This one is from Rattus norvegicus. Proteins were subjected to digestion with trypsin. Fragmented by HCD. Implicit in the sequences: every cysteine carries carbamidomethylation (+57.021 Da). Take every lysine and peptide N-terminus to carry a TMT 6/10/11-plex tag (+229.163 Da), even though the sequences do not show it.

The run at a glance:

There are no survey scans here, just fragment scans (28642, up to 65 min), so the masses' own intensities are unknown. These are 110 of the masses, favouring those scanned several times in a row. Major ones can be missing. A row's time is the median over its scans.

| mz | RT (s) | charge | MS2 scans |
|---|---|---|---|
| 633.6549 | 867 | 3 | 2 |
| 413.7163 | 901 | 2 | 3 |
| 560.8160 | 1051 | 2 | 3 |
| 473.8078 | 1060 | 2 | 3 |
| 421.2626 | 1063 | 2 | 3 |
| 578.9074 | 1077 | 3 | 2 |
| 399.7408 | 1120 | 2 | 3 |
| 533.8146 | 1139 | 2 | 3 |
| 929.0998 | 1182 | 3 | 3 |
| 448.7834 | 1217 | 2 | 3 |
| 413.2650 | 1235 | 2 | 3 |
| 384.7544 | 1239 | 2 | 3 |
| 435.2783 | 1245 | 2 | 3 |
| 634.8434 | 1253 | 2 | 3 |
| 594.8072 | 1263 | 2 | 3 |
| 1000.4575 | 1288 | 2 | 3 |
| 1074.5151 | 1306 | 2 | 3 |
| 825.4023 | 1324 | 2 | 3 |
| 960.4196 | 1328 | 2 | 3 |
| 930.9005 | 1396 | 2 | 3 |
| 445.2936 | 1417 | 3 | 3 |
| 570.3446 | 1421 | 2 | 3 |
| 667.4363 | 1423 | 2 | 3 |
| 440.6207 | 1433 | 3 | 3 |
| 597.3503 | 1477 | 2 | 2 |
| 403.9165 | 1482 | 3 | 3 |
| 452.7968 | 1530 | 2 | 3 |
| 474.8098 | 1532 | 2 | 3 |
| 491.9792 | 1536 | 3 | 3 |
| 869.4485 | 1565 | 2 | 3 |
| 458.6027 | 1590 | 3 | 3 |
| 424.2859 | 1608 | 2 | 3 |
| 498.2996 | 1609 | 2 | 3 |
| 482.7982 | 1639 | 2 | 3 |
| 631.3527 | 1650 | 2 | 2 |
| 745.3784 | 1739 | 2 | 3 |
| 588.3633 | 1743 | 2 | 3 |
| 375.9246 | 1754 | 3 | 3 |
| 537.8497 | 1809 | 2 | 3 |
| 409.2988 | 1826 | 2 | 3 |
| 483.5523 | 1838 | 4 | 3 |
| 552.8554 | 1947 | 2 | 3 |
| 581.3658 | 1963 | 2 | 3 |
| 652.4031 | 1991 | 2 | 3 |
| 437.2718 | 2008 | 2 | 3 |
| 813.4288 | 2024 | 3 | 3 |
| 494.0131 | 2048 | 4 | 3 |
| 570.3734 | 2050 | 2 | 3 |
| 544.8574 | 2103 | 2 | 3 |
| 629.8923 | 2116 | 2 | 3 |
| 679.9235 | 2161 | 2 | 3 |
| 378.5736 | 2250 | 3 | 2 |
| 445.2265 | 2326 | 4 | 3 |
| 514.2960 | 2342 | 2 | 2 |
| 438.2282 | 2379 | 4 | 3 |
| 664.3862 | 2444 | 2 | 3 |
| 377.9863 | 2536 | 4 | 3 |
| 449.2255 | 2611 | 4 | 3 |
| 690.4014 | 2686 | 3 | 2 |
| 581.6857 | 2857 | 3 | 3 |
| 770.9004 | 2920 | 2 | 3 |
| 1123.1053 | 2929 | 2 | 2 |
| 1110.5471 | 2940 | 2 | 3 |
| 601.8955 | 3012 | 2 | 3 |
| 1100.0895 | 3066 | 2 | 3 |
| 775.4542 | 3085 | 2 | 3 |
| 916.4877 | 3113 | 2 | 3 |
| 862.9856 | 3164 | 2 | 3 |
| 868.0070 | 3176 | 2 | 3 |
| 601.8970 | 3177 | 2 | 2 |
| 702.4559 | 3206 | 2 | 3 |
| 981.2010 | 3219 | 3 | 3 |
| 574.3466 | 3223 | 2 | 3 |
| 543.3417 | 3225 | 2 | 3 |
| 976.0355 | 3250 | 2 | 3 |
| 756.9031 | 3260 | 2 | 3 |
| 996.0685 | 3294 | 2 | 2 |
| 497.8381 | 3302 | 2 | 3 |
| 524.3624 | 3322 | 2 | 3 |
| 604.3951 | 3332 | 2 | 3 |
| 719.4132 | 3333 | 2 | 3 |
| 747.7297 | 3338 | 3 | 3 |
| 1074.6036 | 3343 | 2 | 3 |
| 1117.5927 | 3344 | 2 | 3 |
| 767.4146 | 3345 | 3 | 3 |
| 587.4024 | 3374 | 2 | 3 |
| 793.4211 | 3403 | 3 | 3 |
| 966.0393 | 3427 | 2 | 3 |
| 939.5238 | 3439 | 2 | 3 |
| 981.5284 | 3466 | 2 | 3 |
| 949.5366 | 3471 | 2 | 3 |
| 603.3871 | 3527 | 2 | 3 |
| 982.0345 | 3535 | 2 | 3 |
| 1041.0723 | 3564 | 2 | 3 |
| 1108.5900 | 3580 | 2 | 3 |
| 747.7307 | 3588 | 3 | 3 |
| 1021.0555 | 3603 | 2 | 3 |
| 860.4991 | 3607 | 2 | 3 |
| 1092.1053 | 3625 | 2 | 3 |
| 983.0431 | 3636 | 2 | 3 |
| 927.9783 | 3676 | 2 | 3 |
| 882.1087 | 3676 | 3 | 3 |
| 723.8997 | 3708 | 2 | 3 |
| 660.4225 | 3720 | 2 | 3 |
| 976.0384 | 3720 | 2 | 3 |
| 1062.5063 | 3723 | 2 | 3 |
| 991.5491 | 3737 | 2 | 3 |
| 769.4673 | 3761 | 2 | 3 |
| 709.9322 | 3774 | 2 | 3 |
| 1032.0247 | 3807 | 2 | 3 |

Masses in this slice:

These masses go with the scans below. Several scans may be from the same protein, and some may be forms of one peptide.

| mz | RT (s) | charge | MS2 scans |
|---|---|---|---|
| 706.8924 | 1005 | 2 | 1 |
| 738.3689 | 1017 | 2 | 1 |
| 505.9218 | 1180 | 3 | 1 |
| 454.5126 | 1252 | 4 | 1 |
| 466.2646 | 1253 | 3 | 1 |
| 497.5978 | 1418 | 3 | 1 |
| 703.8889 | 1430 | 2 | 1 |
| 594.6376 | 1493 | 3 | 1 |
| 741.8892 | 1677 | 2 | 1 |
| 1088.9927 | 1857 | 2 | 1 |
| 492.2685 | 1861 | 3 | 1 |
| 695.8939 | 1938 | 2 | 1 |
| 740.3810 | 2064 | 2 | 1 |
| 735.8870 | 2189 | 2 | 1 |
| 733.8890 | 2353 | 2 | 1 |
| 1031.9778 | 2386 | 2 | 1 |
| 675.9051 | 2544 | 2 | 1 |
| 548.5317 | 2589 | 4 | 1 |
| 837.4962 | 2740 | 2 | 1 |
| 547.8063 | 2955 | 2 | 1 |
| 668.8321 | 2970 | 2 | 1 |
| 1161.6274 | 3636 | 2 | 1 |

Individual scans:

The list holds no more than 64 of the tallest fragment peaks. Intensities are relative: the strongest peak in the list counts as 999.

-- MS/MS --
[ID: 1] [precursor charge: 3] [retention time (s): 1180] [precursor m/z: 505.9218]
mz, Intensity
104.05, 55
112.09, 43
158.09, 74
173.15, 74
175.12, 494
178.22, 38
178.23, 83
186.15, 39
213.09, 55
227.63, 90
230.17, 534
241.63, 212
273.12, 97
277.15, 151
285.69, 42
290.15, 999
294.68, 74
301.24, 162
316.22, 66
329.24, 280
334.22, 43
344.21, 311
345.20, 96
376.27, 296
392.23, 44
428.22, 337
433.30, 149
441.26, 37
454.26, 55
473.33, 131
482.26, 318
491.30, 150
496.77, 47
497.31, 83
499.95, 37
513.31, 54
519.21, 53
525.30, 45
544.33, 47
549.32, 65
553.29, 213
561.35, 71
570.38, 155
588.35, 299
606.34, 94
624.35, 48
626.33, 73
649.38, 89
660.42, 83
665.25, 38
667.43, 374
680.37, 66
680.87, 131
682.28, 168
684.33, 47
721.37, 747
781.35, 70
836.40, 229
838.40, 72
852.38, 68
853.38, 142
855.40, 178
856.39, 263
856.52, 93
Call: DHAMEDPDK
How sure: 99%
From: (E3-independent) E2 ubiquitin-conjugating enzyme (Ube2o, A0A8I6A0W6)
Ion assignments:
* 104.05 = M immonium
* 230.17 = cleaved tag
* 241.63 = b2 2+
* 277.15 = b3 2+
* 294.68 = y3 2+
* 345.20 = b1
* 376.27 = y1
* 454.26 = a2
* 482.26 = b2
* 491.30 = y2
* 525.30 = a3
* 553.29 = b3
* 588.35 = y3
* 684.33 = b4
Looks chimeric with: VYGGDDR (2+), giving y1 175.12, y2 290.15, y5 519.21, b3 549.32, b4 606.34, y6 682.28, b5 721.37, b6 836.40

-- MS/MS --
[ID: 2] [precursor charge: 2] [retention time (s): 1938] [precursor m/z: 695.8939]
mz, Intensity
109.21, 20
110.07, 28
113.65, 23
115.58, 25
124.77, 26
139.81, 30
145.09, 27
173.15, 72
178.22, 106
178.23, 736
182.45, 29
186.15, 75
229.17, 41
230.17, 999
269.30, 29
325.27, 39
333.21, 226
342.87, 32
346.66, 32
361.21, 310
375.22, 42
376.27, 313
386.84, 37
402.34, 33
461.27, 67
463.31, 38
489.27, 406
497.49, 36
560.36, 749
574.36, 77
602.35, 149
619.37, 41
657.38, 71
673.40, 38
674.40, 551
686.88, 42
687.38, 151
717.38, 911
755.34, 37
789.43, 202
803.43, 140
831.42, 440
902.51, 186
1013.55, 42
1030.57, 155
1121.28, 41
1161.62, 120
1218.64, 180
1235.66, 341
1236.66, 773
Call: MQLDNPSK
How sure: 99%
From: Acetyl-CoA carboxylase 1 (Acaca, P11497)
Ion assignments:
* 230.17 = cleaved tag
* 333.21 = a1
* 361.21 = b1
* 376.27 = y1
* 461.27 = a2
* 463.31 = y2
* 489.27 = b2
* 560.36 = y3
* 574.36 = a3
* 602.35 = b3
* 657.38 = y4-NH3
* 674.40 = y4
* 686.88 = prec-H2O 2+
* 687.38 = prec-NH3 2+
* 717.38 = b4
* 789.43 = y5
* 803.43 = a5
* 831.42 = b5
* 902.51 = y6
* 1013.55 = y7-NH3
* 1030.57 = y7

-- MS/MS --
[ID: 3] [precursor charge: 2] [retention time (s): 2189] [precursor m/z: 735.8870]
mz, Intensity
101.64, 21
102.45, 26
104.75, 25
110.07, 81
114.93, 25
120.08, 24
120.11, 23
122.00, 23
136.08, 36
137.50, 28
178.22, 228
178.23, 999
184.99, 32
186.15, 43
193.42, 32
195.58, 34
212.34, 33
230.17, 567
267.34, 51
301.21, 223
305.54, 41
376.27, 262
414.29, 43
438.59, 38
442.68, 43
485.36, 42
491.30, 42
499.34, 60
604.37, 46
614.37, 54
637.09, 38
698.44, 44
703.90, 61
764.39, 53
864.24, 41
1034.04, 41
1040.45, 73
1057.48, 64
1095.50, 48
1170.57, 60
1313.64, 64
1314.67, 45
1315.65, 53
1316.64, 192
Call: ALW(kyn)CSEDK
How sure: 90%
From: Serine-threonine kinase receptor-associated protein (Strap, Q5XIG8)
Ion assignments:
* 230.17 = cleaved tag
* 301.21 = b1
* 376.27 = y1
* 414.29 = b2
* 491.30 = y2
* 604.37 = b3
* 764.39 = b4
* 1040.45 = y6-NH3
* 1057.48 = y6
* 1095.50 = b7
* 1170.57 = y7

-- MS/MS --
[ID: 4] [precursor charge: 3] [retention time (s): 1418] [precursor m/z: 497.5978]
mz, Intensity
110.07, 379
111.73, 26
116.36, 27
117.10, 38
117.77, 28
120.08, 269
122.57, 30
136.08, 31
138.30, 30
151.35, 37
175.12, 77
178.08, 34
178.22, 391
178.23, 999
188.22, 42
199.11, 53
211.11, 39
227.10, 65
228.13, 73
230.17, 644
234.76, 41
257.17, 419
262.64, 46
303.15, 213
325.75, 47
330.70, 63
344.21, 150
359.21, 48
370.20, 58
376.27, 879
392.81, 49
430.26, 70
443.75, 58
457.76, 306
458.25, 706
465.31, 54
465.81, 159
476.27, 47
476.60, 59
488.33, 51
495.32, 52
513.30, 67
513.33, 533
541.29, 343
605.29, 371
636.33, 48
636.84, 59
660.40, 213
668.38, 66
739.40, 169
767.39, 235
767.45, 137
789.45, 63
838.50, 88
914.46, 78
Call: NNM(ox)PEFHK
How sure: 99%
From: Cilia- and flagella-associated protein 418 (Cfap418, Q6AY71)
Ion assignments:
* 110.07 = H immonium
* 120.08 = F immonium
* 199.11 = internal PE-CO
* 227.10 = internal PE
* 230.17 = cleaved tag
* 257.17 = y2 2+
* 330.70 = y3 2+
* 344.21 = b1
* 376.27 = y1
* 430.26 = a2
* 443.75 = y5 2+
* 458.25 = b2
* 476.27 = prec-CH4SO 3+
* 476.60 = prec-CH4SO 3+ isotope
* 495.32 = y2-H2O
* 513.33 = y2
* 541.29 = b3-CH4SO
* 605.29 = b3
* 660.40 = y3
* 767.39 = b5-CH4SO
* 789.45 = y4
* 914.46 = b6-CH4SO

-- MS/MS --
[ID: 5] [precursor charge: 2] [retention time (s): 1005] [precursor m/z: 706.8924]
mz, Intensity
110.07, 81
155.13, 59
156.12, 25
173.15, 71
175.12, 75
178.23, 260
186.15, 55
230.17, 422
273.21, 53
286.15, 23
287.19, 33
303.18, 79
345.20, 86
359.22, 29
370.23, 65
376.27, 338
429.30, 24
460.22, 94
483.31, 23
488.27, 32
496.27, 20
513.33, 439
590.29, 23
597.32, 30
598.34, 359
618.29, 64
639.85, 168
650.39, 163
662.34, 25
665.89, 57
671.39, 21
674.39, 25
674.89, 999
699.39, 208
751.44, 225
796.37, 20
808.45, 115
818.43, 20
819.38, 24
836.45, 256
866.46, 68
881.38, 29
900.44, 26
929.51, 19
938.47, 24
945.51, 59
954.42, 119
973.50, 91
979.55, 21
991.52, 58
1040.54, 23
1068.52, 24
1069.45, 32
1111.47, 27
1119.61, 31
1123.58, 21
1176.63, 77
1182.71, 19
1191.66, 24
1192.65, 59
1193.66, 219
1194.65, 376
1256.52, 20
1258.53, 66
Call: GM(ox)LDTHHK
How sure: 99%
From: Eukaryotic translation initiation factor 5 (Eif5, Q07205)
Ion assignments:
* 110.07 = H immonium
* 230.17 = cleaved tag
* 287.19 = b1
* 370.23 = b2-CH4SO
* 376.27 = y1
* 483.31 = b3-CH4SO
* 513.33 = y2
* 598.34 = b4-CH4SO
* 650.39 = y3
* 662.34 = b4
* 674.89 = prec-CH4SO 2+
* 699.39 = b5-CH4SO
* 751.44 = y4
* 836.45 = b6-CH4SO
* 866.46 = y5
* 900.44 = b6
* 973.50 = b7-CH4SO
* 979.55 = y6

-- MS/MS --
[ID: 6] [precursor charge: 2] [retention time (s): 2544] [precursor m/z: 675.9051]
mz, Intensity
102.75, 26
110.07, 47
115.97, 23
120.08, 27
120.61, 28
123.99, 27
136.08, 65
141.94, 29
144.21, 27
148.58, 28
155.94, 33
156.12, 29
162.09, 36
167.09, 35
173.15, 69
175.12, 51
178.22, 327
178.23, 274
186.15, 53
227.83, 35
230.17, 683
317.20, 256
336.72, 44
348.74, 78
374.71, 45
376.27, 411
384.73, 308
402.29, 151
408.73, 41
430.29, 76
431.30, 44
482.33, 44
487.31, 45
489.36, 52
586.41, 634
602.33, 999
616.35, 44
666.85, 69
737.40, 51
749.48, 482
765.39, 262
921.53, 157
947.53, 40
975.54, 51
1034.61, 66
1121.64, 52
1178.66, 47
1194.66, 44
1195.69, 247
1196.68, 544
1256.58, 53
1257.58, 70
Call: SLGDYPLK
How sure: 99%
From: Protein phosphatase 1L (Ppm1l, A6J5N2)
Ion assignments:
* 136.08 = Y immonium
* 230.17 = cleaved tag
* 317.20 = b1
* 376.27 = y1
* 402.29 = a2
* 430.29 = b2
* 487.31 = b3
* 489.36 = y2
* 586.41 = y3
* 602.33 = b4
* 737.40 = a5
* 749.48 = y4
* 765.39 = b5
* 921.53 = y6
* 975.54 = b7
* 1034.61 = y7

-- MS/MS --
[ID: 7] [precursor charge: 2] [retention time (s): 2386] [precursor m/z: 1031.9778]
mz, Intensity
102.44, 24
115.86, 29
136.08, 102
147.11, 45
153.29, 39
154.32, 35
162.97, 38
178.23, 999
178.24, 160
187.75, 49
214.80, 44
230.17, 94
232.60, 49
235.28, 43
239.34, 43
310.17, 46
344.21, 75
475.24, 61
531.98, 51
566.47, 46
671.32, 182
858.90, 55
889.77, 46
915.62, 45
Call: not identified

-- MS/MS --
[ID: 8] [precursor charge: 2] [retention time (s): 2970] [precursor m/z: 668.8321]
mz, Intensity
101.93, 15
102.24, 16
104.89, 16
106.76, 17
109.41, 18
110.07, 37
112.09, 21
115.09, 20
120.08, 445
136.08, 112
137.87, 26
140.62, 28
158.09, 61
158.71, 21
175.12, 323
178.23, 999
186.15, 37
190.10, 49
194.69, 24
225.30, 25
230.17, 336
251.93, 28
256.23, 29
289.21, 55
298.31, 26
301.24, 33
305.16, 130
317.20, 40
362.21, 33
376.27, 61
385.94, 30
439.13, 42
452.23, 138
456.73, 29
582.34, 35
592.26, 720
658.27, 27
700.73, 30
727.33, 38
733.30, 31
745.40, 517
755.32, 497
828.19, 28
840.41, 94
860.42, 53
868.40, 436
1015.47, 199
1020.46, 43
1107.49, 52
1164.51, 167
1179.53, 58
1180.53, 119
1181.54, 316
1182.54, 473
Call: SCDYLFFR
How sure: 99%
From: Cilia- and flagella-associated protein 418 (Cfap418, Q6AY71)
Ion assignments:
* 112.09 = R-NH3 immonium
* 120.08 = F immonium
* 136.08 = Y immonium
* 158.09 = y1-NH3
* 175.12 = y1
* 230.17 = cleaved tag
* 289.21 = a1
* 305.16 = y2-NH3
* 317.20 = b1
* 439.13 = internal CDY
* 452.23 = y3-NH3
* 582.34 = y4
* 592.26 = b3
* 727.33 = a4
* 745.40 = y5
* 755.32 = b4
* 840.41 = a5
* 860.42 = y6
* 868.40 = b5
* 1015.47 = b6
* 1020.46 = y7

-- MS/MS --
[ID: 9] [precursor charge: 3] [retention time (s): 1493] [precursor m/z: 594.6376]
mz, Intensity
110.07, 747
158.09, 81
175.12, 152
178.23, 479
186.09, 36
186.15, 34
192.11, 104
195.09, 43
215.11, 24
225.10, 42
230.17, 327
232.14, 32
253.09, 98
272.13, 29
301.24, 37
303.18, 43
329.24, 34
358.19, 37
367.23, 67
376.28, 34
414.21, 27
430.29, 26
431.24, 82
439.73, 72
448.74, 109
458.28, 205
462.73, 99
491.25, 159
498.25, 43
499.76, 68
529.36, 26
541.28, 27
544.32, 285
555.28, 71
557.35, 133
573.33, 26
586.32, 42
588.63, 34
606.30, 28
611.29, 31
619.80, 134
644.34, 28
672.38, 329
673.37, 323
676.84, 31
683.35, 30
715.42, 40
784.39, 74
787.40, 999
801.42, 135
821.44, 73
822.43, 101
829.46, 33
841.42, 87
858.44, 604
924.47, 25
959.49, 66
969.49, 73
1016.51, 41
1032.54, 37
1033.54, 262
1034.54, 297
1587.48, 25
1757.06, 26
Call: VEVDDHGQELQAGR
How sure: 99%
From: C-type lectin domain family 10 member A (Clec10a, P49301)
Ion assignments:
* 110.07 = H immonium
* 158.09 = y1-NH3
* 175.12 = y1
* 186.09 = internal GQ
* 195.09 = internal HG
* 215.11 = y2-NH3
* 225.10 = internal DH-CO
* 230.17 = cleaved tag
* 232.14 = y2
* 253.09 = internal DH
* 301.24 = a1
* 303.18 = y3
* 329.24 = b1
* 414.21 = y4-NH3
* 430.29 = a2
* 431.24 = y4
* 458.28 = b2
* 462.73 = b6 2+
* 491.25 = b7 2+
* 498.25 = y9 2+
* 529.36 = a3
* 544.32 = y5
* 555.28 = b8 2+
* 557.35 = b3
* 588.63 = prec-H2O 3+
* 611.29 = b9-NH3 2+
* 619.80 = b9 2+
* 672.38 = b4
* 673.37 = y6
* 784.39 = y7-NH3
* 787.40 = b5
* 801.42 = y7
* 841.42 = y8-NH3
* 858.44 = y8
* 924.47 = b6

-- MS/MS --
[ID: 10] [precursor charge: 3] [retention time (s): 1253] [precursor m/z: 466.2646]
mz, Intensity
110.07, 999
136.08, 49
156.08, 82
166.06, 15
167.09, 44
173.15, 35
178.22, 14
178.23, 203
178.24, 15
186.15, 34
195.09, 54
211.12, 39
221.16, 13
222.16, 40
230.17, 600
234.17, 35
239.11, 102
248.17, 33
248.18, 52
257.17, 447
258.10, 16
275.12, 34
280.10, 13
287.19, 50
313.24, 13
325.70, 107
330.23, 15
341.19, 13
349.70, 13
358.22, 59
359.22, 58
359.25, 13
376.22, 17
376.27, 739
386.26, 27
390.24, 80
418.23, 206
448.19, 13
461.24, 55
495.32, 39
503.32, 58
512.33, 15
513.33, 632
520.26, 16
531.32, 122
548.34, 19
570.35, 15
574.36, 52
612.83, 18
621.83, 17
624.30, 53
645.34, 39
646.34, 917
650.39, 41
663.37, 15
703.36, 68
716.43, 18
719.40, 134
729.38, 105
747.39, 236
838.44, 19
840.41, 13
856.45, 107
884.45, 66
Relative to scan 5, this peptide measures about 16.00 Da lighter. The peaks in common include scan 5's b1, y1, y2 and y3. Shifted by that mass: scan 5's b4 to 646.34, b6 to 884.45.
Call: GMLDTHHK
How sure: 99%
From: Eukaryotic translation initiation factor 5 (Eif5, Q07205)
Ion assignments:
* 110.07 = H immonium
* 211.12 = internal TH-CO
* 230.17 = cleaved tag
* 239.11 = internal TH
* 257.17 = y2 2+
* 275.12 = internal HH
* 287.19 = b1
* 325.70 = y3 2+
* 359.25 = y1-NH3
* 376.22 = y4 2+
* 376.27 = y1
* 390.24 = a2
* 418.23 = b2
* 495.32 = y2-H2O
* 503.32 = a3
* 513.33 = y2
* 531.32 = b3
* 646.34 = b4
* 650.39 = y3
* 719.40 = a5
* 729.38 = b5-H2O
* 747.39 = b5
* 856.45 = a6
* 884.45 = b6

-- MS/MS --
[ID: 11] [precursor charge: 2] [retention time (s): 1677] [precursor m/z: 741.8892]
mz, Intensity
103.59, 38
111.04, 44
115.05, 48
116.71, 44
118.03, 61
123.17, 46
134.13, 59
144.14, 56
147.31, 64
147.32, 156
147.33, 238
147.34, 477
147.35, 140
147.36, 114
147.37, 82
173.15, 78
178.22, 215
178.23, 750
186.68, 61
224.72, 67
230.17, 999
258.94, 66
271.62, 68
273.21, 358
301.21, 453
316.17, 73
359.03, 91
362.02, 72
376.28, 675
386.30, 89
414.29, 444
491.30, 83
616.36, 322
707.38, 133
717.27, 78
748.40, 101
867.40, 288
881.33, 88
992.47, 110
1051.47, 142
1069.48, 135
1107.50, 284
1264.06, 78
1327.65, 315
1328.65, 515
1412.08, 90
Against scan 3, this peptide measures about 12.00 Da heavier. The peaks in common include scan 3's b1, b2, y1 and y2. Moved by the same mass: that scan's b3 to 616.36, b7 to 1107.50, y6 to 1069.48.
Call: ALW(ox)CSEDK
How sure: 90%
From: Serine-threonine kinase receptor-associated protein (Strap, Q5XIG8)
Ion assignments:
* 230.17 = cleaved tag
* 273.21 = a1
* 301.21 = b1
* 376.28 = y1
* 386.30 = a2
* 414.29 = b2
* 491.30 = y2
* 616.36 = b3
* 707.38 = y4
* 867.40 = y5
* 992.47 = b6
* 1051.47 = y6-H2O
* 1069.48 = y6
* 1107.50 = b7

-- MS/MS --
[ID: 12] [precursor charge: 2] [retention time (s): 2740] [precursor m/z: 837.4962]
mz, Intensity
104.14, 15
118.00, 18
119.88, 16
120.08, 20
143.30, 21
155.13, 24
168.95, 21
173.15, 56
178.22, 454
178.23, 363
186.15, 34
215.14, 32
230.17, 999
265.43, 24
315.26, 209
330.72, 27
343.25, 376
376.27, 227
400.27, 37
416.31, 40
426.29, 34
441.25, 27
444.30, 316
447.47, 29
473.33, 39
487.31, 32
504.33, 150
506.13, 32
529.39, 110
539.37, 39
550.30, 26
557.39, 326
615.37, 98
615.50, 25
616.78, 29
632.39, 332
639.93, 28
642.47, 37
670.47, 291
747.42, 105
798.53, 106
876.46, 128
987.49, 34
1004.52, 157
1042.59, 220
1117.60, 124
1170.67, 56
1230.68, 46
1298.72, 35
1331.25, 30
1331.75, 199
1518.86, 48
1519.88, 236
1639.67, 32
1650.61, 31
Call: ITLLQEDQQK
How sure: 99%
From: CAP-GLY domain containing linker protein 1 (Clip1, A0A8I5ZNR1)
Ion assignments:
* 215.14 = internal TL
* 230.17 = cleaved tag
* 315.26 = a1
* 343.25 = b1
* 376.27 = y1
* 416.31 = a2
* 426.29 = b2-H2O
* 444.30 = b2
* 487.31 = y2-NH3
* 504.33 = y2
* 529.39 = a3
* 539.37 = b3-H2O
* 550.30 = y7-H2O 2+
* 557.39 = b3
* 615.37 = y3-NH3
* 632.39 = y3
* 670.47 = b4
* 747.42 = y4
* 798.53 = b5
* 876.46 = y5
* 987.49 = y6-NH3
* 1004.52 = y6
* 1042.59 = b7
* 1117.60 = y7
* 1170.67 = b8
* 1230.68 = y8
* 1298.72 = b9

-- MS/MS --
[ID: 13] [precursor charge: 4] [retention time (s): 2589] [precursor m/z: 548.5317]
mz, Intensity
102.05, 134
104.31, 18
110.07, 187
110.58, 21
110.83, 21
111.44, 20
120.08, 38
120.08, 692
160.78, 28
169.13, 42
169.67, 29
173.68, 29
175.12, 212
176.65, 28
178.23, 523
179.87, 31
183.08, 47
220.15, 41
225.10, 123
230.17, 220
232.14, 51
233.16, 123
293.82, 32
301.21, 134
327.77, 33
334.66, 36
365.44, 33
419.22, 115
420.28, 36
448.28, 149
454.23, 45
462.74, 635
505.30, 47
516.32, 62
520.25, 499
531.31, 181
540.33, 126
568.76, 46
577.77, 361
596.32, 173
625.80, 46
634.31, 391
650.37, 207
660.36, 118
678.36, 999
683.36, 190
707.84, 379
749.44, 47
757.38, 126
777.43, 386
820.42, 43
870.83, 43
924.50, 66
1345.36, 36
Call: AFTEVFLDDSHSPANRR
How sure: 99%
From: Autophagy related 2B (Atg2b, F1MAF8)
Ion assignments:
* 102.05 = E immonium
* 110.07 = H immonium
* 120.08 = F immonium
* 175.12 = y1
* 225.10 = internal SH
* 230.17 = cleaved tag
* 301.21 = b1
* 419.22 = y7 2+
* 420.28 = a2
* 448.28 = b2
* 462.74 = y8 2+
* 520.25 = y9 2+
* 531.31 = b3-H2O
* 568.76 = y10-H2O 2+
* 577.77 = y10 2+
* 596.32 = y5-NH3
* 625.80 = y11-NH3 2+
* 634.31 = y11 2+
* 650.37 = a4
* 660.36 = b4-H2O
* 678.36 = b4
* 683.36 = y6-NH3
* 707.84 = y12 2+
* 749.44 = a5
* 757.38 = y13 2+
* 777.43 = b5
* 820.42 = y7-NH3
* 924.50 = b6

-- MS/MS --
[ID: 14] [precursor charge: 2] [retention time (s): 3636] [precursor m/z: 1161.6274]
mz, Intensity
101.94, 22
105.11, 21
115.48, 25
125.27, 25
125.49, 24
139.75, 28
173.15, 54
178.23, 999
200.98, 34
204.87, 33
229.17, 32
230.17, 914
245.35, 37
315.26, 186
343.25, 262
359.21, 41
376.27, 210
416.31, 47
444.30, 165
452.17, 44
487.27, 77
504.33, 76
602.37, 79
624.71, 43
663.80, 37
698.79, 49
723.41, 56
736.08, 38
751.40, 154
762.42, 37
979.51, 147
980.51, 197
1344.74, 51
Call: unidentified

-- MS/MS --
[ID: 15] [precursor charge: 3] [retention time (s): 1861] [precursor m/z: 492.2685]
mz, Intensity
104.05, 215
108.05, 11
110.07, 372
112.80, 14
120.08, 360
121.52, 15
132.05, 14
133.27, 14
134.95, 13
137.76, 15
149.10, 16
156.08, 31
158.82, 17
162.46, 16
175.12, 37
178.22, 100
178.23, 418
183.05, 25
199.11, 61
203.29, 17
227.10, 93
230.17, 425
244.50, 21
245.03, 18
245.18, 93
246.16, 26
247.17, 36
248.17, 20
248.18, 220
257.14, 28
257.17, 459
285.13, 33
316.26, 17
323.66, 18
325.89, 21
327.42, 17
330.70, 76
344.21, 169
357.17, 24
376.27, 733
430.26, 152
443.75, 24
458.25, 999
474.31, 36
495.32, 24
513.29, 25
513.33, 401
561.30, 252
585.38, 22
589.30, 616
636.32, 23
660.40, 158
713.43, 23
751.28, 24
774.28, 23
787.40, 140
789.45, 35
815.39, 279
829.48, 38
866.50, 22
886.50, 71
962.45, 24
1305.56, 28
Against scan 4, the neutral mass is about 15.99 Da lighter. Recurring here: scan 4's b2, y1, y2, y2 2+, y3, y3 2+, y4 and y5 2+. Shifted by that mass: that scan's b3 to 589.30.
Call: NNMPEFHK
How sure: 99%
From: Cilia- and flagella-associated protein 418 (Cfap418, Q6AY71)
Ion assignments:
* 104.05 = M immonium
* 110.07 = H immonium
* 120.08 = F immonium
* 199.11 = internal PE-CO
* 227.10 = internal PE
* 230.17 = cleaved tag
* 257.14 = internal FH-CO
* 257.17 = y2 2+
* 285.13 = internal FH
* 330.70 = y3 2+
* 344.21 = b1
* 376.27 = y1
* 430.26 = a2
* 443.75 = y5 2+
* 458.25 = b2
* 495.32 = y2-H2O
* 513.33 = y2
* 561.30 = a3
* 589.30 = b3
* 660.40 = y3
* 787.40 = a5
* 789.45 = y4
* 815.39 = b5
* 886.50 = y5
* 962.45 = b6

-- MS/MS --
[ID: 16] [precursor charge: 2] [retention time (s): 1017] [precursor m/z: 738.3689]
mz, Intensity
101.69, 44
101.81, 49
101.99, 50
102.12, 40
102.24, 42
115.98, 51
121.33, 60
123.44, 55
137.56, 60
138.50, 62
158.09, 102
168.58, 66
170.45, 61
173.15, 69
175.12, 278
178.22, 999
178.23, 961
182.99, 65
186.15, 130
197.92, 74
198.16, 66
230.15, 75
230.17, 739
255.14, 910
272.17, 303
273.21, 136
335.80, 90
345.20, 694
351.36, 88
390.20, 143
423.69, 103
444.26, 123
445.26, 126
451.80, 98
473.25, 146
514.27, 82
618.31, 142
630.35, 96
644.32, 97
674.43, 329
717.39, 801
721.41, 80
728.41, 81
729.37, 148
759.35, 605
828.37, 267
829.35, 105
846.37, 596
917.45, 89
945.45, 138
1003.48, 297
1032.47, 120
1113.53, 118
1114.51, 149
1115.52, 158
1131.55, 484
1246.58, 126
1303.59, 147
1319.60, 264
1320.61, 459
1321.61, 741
Call: DQGNDSVSTAPR
How sure: 99%
From: Oxidation resistance protein 1 (Oxr1, Q4V8B0)
Ion assignments:
* 158.09 = y1-NH3
* 175.12 = y1
* 230.17 = cleaved tag
* 255.14 = y2-NH3
* 272.17 = y2
* 345.20 = b1
* 444.26 = y4
* 445.26 = a2
* 473.25 = b2
* 514.27 = y5-NH3
* 630.35 = y6
* 644.32 = b4
* 717.39 = y7
* 729.37 = prec-H2O 2+
* 759.35 = b5
* 828.37 = b6-H2O
* 829.35 = b6-NH3
* 846.37 = b6
* 917.45 = a7
* 945.45 = b7
* 1003.48 = y10
* 1113.53 = y11-H2O
* 1114.51 = y11-NH3
* 1115.52 = b9-H2O

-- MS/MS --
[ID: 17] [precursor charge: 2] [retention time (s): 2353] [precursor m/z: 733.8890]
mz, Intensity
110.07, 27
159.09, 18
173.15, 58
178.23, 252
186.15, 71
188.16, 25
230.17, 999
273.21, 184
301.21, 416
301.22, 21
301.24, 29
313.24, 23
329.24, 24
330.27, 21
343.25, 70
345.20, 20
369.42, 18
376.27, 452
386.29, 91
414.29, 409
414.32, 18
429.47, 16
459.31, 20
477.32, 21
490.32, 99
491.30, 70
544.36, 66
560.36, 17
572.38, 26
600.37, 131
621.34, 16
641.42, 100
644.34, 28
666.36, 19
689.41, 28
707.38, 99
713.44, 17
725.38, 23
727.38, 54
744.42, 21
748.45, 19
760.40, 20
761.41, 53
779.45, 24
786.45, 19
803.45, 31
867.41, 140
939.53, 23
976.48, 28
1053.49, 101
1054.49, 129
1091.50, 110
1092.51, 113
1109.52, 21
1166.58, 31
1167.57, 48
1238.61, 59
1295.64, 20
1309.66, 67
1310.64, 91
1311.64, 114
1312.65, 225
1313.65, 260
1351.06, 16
Relative to scan 3, this peptide measures about 4.00 Da lighter. Shared peaks include scan 3's b1, b2, y1 and y2. Shifted by that mass: that scan's b3 to 600.37, b4 to 760.40, b7 to 1091.50, y6 to 1053.49, y7 to 1166.58.
Call: ALWCSEDK
How sure: 99%
From: Serine-threonine kinase receptor-associated protein (Strap, Q5XIG8)
Ion assignments:
* 159.09 = W immonium
* 230.17 = cleaved tag
* 273.21 = a1
* 301.21 = b1
* 376.27 = y1
* 386.29 = a2
* 414.29 = b2
* 491.30 = y2
* 572.38 = a3
* 600.37 = b3
* 707.38 = y4
* 725.38 = prec-NH3 2+
* 760.40 = b4
* 867.41 = y5
* 976.48 = b6
* 1053.49 = y6
* 1054.49 = y6 isotope
* 1091.50 = b7
* 1092.51 = b7 isotope
* 1166.58 = y7

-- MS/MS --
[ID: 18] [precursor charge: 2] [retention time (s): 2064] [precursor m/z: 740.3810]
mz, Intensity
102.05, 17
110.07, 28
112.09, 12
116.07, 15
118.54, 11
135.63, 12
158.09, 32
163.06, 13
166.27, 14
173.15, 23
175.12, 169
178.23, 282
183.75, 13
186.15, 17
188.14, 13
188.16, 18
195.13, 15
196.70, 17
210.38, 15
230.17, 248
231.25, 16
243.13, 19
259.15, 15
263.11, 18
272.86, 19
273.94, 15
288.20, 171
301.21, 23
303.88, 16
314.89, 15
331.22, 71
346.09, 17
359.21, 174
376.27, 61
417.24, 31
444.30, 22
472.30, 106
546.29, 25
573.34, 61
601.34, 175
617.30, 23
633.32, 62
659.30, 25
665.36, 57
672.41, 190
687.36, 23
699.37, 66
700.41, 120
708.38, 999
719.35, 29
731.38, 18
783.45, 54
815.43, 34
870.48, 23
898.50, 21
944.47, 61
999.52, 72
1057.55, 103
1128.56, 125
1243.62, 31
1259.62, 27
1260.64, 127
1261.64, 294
Call: EIEVM(ox)SEELR
How sure: 99%
From: CAP-GLY domain containing linker protein 1 (Clip1, A0A8I5ZNR1)
Ion assignments:
* 102.05 = E immonium
* 112.09 = R-NH3 immonium
* 158.09 = y1-NH3
* 175.12 = y1
* 230.17 = cleaved tag
* 288.20 = y2
* 331.22 = a1
* 359.21 = b1
* 417.24 = y3
* 444.30 = a2
* 472.30 = b2
* 546.29 = y4
* 573.34 = a3
* 601.34 = b3
* 633.32 = y5
* 672.41 = a4
* 700.41 = b4
* 708.38 = prec-CH4SO 2+
* 731.38 = prec-H2O 2+
* 783.45 = b5-CH4SO
* 815.43 = y7-CH4SO
* 870.48 = b6-CH4SO
* 944.47 = y8-CH4SO
* 999.52 = b7-CH4SO
* 1057.55 = y9-CH4SO
* 1128.56 = b8-CH4SO

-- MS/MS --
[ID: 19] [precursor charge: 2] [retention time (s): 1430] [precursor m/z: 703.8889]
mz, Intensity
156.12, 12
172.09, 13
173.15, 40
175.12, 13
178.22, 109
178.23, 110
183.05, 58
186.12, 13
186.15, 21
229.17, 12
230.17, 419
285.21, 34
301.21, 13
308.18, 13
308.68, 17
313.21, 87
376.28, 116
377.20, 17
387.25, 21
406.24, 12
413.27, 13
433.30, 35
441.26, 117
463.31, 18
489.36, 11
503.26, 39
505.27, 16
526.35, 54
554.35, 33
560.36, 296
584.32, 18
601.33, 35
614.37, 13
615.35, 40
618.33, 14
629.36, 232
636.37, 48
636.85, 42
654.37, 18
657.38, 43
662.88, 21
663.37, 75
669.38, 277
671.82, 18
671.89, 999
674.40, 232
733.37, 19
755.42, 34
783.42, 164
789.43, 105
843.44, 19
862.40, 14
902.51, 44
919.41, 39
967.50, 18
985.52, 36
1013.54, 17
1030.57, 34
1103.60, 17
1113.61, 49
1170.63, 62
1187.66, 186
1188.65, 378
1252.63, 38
Against scan 2, the neutral mass is about 15.99 Da heavier. Recurring here: scan 2's y1, y2, y3, y4, y5, y6 and y7. Moved by the same mass: scan 2's b1 to 377.20, b2 to 505.27, b4 to 733.37.
Call: M(ox)QLDNPSK
How sure: 99%
From: Acetyl-CoA carboxylase 1 (Acaca, P11497)
Ion assignments:
* 230.17 = cleaved tag
* 376.28 = y1
* 377.20 = b1
* 441.26 = b2-CH4SO
* 463.31 = y2
* 505.27 = b2
* 554.35 = b3-CH4SO
* 560.36 = y3
* 657.38 = y4-NH3
* 669.38 = b4-CH4SO
* 671.89 = prec-CH4SO 2+
* 674.40 = y4
* 733.37 = b4
* 783.42 = b5-CH4SO
* 789.43 = y5
* 902.51 = y6
* 967.50 = b7-CH4SO
* 1013.54 = y7-NH3
* 1030.57 = y7

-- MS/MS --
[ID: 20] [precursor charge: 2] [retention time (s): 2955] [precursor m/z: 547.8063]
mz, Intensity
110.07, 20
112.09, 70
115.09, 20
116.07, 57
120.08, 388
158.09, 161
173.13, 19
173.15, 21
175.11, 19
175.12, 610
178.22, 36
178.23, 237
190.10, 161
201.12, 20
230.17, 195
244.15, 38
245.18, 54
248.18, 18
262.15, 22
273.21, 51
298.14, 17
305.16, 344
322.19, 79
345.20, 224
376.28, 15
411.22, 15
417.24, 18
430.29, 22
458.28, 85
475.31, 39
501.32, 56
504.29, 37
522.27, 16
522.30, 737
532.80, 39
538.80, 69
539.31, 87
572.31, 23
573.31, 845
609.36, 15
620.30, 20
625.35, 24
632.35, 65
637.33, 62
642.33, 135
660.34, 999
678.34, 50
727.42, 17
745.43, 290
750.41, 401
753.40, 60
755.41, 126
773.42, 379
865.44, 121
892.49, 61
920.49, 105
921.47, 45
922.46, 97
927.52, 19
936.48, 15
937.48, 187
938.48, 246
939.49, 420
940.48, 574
Call: DLDSIFR
How sure: 99%
From: KxDL motif-containing protein 1 (Kxd1, Q5M853)
Ion assignments:
* 112.09 = R-NH3 immonium
* 120.08 = F immonium
* 158.09 = y1-NH3
* 173.13 = internal SI-CO
* 175.12 = y1
* 201.12 = internal SI
* 230.17 = cleaved tag
* 305.16 = y2-NH3
* 322.19 = y2
* 345.20 = b1
* 430.29 = a2
* 458.28 = b2
* 504.29 = y4-H2O
* 522.30 = y4
* 538.80 = prec-H2O 2+
* 539.31 = prec-H2O 2+ isotope
* 573.31 = b3
* 620.30 = y5-NH3
* 632.35 = a4
* 637.33 = y5
* 642.33 = b4-H2O
* 660.34 = b4
* 745.43 = a5
* 750.41 = y6
* 755.41 = b5-H2O
* 773.42 = b5
* 892.49 = a6
* 920.49 = b6

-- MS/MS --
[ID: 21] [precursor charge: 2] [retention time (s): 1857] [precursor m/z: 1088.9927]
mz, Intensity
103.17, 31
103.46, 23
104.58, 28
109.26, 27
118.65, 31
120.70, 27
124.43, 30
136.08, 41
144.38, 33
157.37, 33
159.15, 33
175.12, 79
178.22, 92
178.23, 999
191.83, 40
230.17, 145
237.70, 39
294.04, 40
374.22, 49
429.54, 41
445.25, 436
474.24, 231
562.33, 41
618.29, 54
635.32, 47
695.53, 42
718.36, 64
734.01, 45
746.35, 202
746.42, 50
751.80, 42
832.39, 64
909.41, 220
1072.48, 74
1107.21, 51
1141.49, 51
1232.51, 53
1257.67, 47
Call: EDSGQYYCIASNDAGAAR
How sure: 99%
From: Junctional adhesion molecule C (Jam3, Q68FQ2)
Ion assignments:
* 136.08 = Y immonium
* 175.12 = y1
* 230.17 = cleaved tag
* 374.22 = y4
* 445.25 = y5
* 474.24 = b2
* 618.29 = b4
* 718.36 = a5
* 746.35 = b5
* 832.39 = y9
* 909.41 = b6
* 1072.48 = b7
* 1232.51 = b8

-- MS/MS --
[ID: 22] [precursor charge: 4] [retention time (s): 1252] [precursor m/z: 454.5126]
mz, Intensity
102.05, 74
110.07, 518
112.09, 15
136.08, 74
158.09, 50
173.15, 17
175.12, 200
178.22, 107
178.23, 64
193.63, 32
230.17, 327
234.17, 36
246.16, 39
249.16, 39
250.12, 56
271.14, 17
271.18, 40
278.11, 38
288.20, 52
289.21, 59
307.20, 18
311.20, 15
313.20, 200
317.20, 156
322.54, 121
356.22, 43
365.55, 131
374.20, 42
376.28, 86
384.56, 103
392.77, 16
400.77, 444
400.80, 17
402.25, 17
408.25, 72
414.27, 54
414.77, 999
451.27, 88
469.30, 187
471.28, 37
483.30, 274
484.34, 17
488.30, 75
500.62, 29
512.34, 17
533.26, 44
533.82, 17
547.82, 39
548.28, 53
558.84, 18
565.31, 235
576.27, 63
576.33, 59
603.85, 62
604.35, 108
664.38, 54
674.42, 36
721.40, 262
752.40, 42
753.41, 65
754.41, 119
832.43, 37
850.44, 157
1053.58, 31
Call: SPGKHEGVNYIR
How sure: 99%
From: Junctional adhesion molecule C (Jam3, Q68FQ2)
Ion assignments:
* 102.05 = E immonium
* 110.07 = H immonium
* 112.09 = R-NH3 immonium
* 136.08 = Y immonium
* 158.09 = y1-NH3
* 175.12 = y1
* 230.17 = cleaved tag
* 250.12 = internal NY-CO
* 271.14 = internal GVN
* 271.18 = y2-NH3
* 278.11 = internal NY
* 288.20 = y2
* 289.21 = a1
* 317.20 = b1
* 322.54 = b5 3+
* 365.55 = b6 3+
* 384.56 = b7 3+
* 414.77 = b4 2+
* 451.27 = y3
* 471.28 = b3
* 483.30 = b5 2+
* 512.34 = internal PGK
* 547.82 = b6 2+
* 548.28 = y4-NH3
* 565.31 = y4
* 576.33 = b7 2+
* 664.38 = y5
* 721.40 = y6
* 832.43 = y7-H2O
* 850.44 = y7

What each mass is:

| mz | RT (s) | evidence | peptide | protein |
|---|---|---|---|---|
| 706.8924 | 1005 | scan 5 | GM(ox)LDTHHK | Eif5 |
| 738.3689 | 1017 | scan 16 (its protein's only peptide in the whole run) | DQGNDSVSTAPR | Oxr1 (rests on one peptide) |
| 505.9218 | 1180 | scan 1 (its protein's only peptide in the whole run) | DHAMEDPDK | Ube2o (rests on one peptide) |
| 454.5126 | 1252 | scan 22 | SPGKHEGVNYIR | Jam3 |
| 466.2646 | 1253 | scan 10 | GMLDTHHK | Eif5 |
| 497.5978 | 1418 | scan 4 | NNM(ox)PEFHK | Cfap418 |
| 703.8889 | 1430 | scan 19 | M(ox)QLDNPSK | Acaca |
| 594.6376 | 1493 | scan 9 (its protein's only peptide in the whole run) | VEVDDHGQELQAGR | Clec10a (rests on one peptide) |
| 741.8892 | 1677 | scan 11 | ALW(ox)CSEDK | Strap |
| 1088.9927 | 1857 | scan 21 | EDSGQYYCIASNDAGAAR | Jam3 |
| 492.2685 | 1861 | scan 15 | NNMPEFHK | Cfap418 |
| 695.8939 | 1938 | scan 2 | MQLDNPSK | Acaca |
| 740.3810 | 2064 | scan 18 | EIEVM(ox)SEELR | Clip1 |
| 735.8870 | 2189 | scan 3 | ALW(kyn)CSEDK | Strap |
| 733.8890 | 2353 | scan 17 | ALWCSEDK | Strap |
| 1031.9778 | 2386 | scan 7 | no label | - |
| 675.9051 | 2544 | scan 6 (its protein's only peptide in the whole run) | SLGDYPLK | Ppm1l (rests on one peptide) |
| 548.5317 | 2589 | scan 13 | AFTEVFLDDSHSPANRR | Atg2b |
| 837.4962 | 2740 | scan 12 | ITLLQEDQQK | Clip1 |
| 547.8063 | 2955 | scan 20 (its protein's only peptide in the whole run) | DLDSIFR | Kxd1 (rests on one peptide) |
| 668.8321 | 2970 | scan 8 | SCDYLFFR | Cfap418 |
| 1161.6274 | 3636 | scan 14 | no label | - |

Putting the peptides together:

- Scans 4, 8 and 15: 2 peptides of Cilia- and flagella-associated protein 418 (Cfap418, Q6AY71). These scans cover residues 153-168 of its 210 residues.
- Scans 12 and 18: 2 peptides of CAP-GLY domain containing linker protein 1 (Clip1, A0A8I5ZNR1). These scans cover residues 1083-1092 and 1126-1135 of its 2182 residues.
- Scans 21 and 22: 2 peptides of Junctional adhesion molecule C (Jam3, Q68FQ2). These scans cover residues 212-229 and 284-295 of its 310 residues.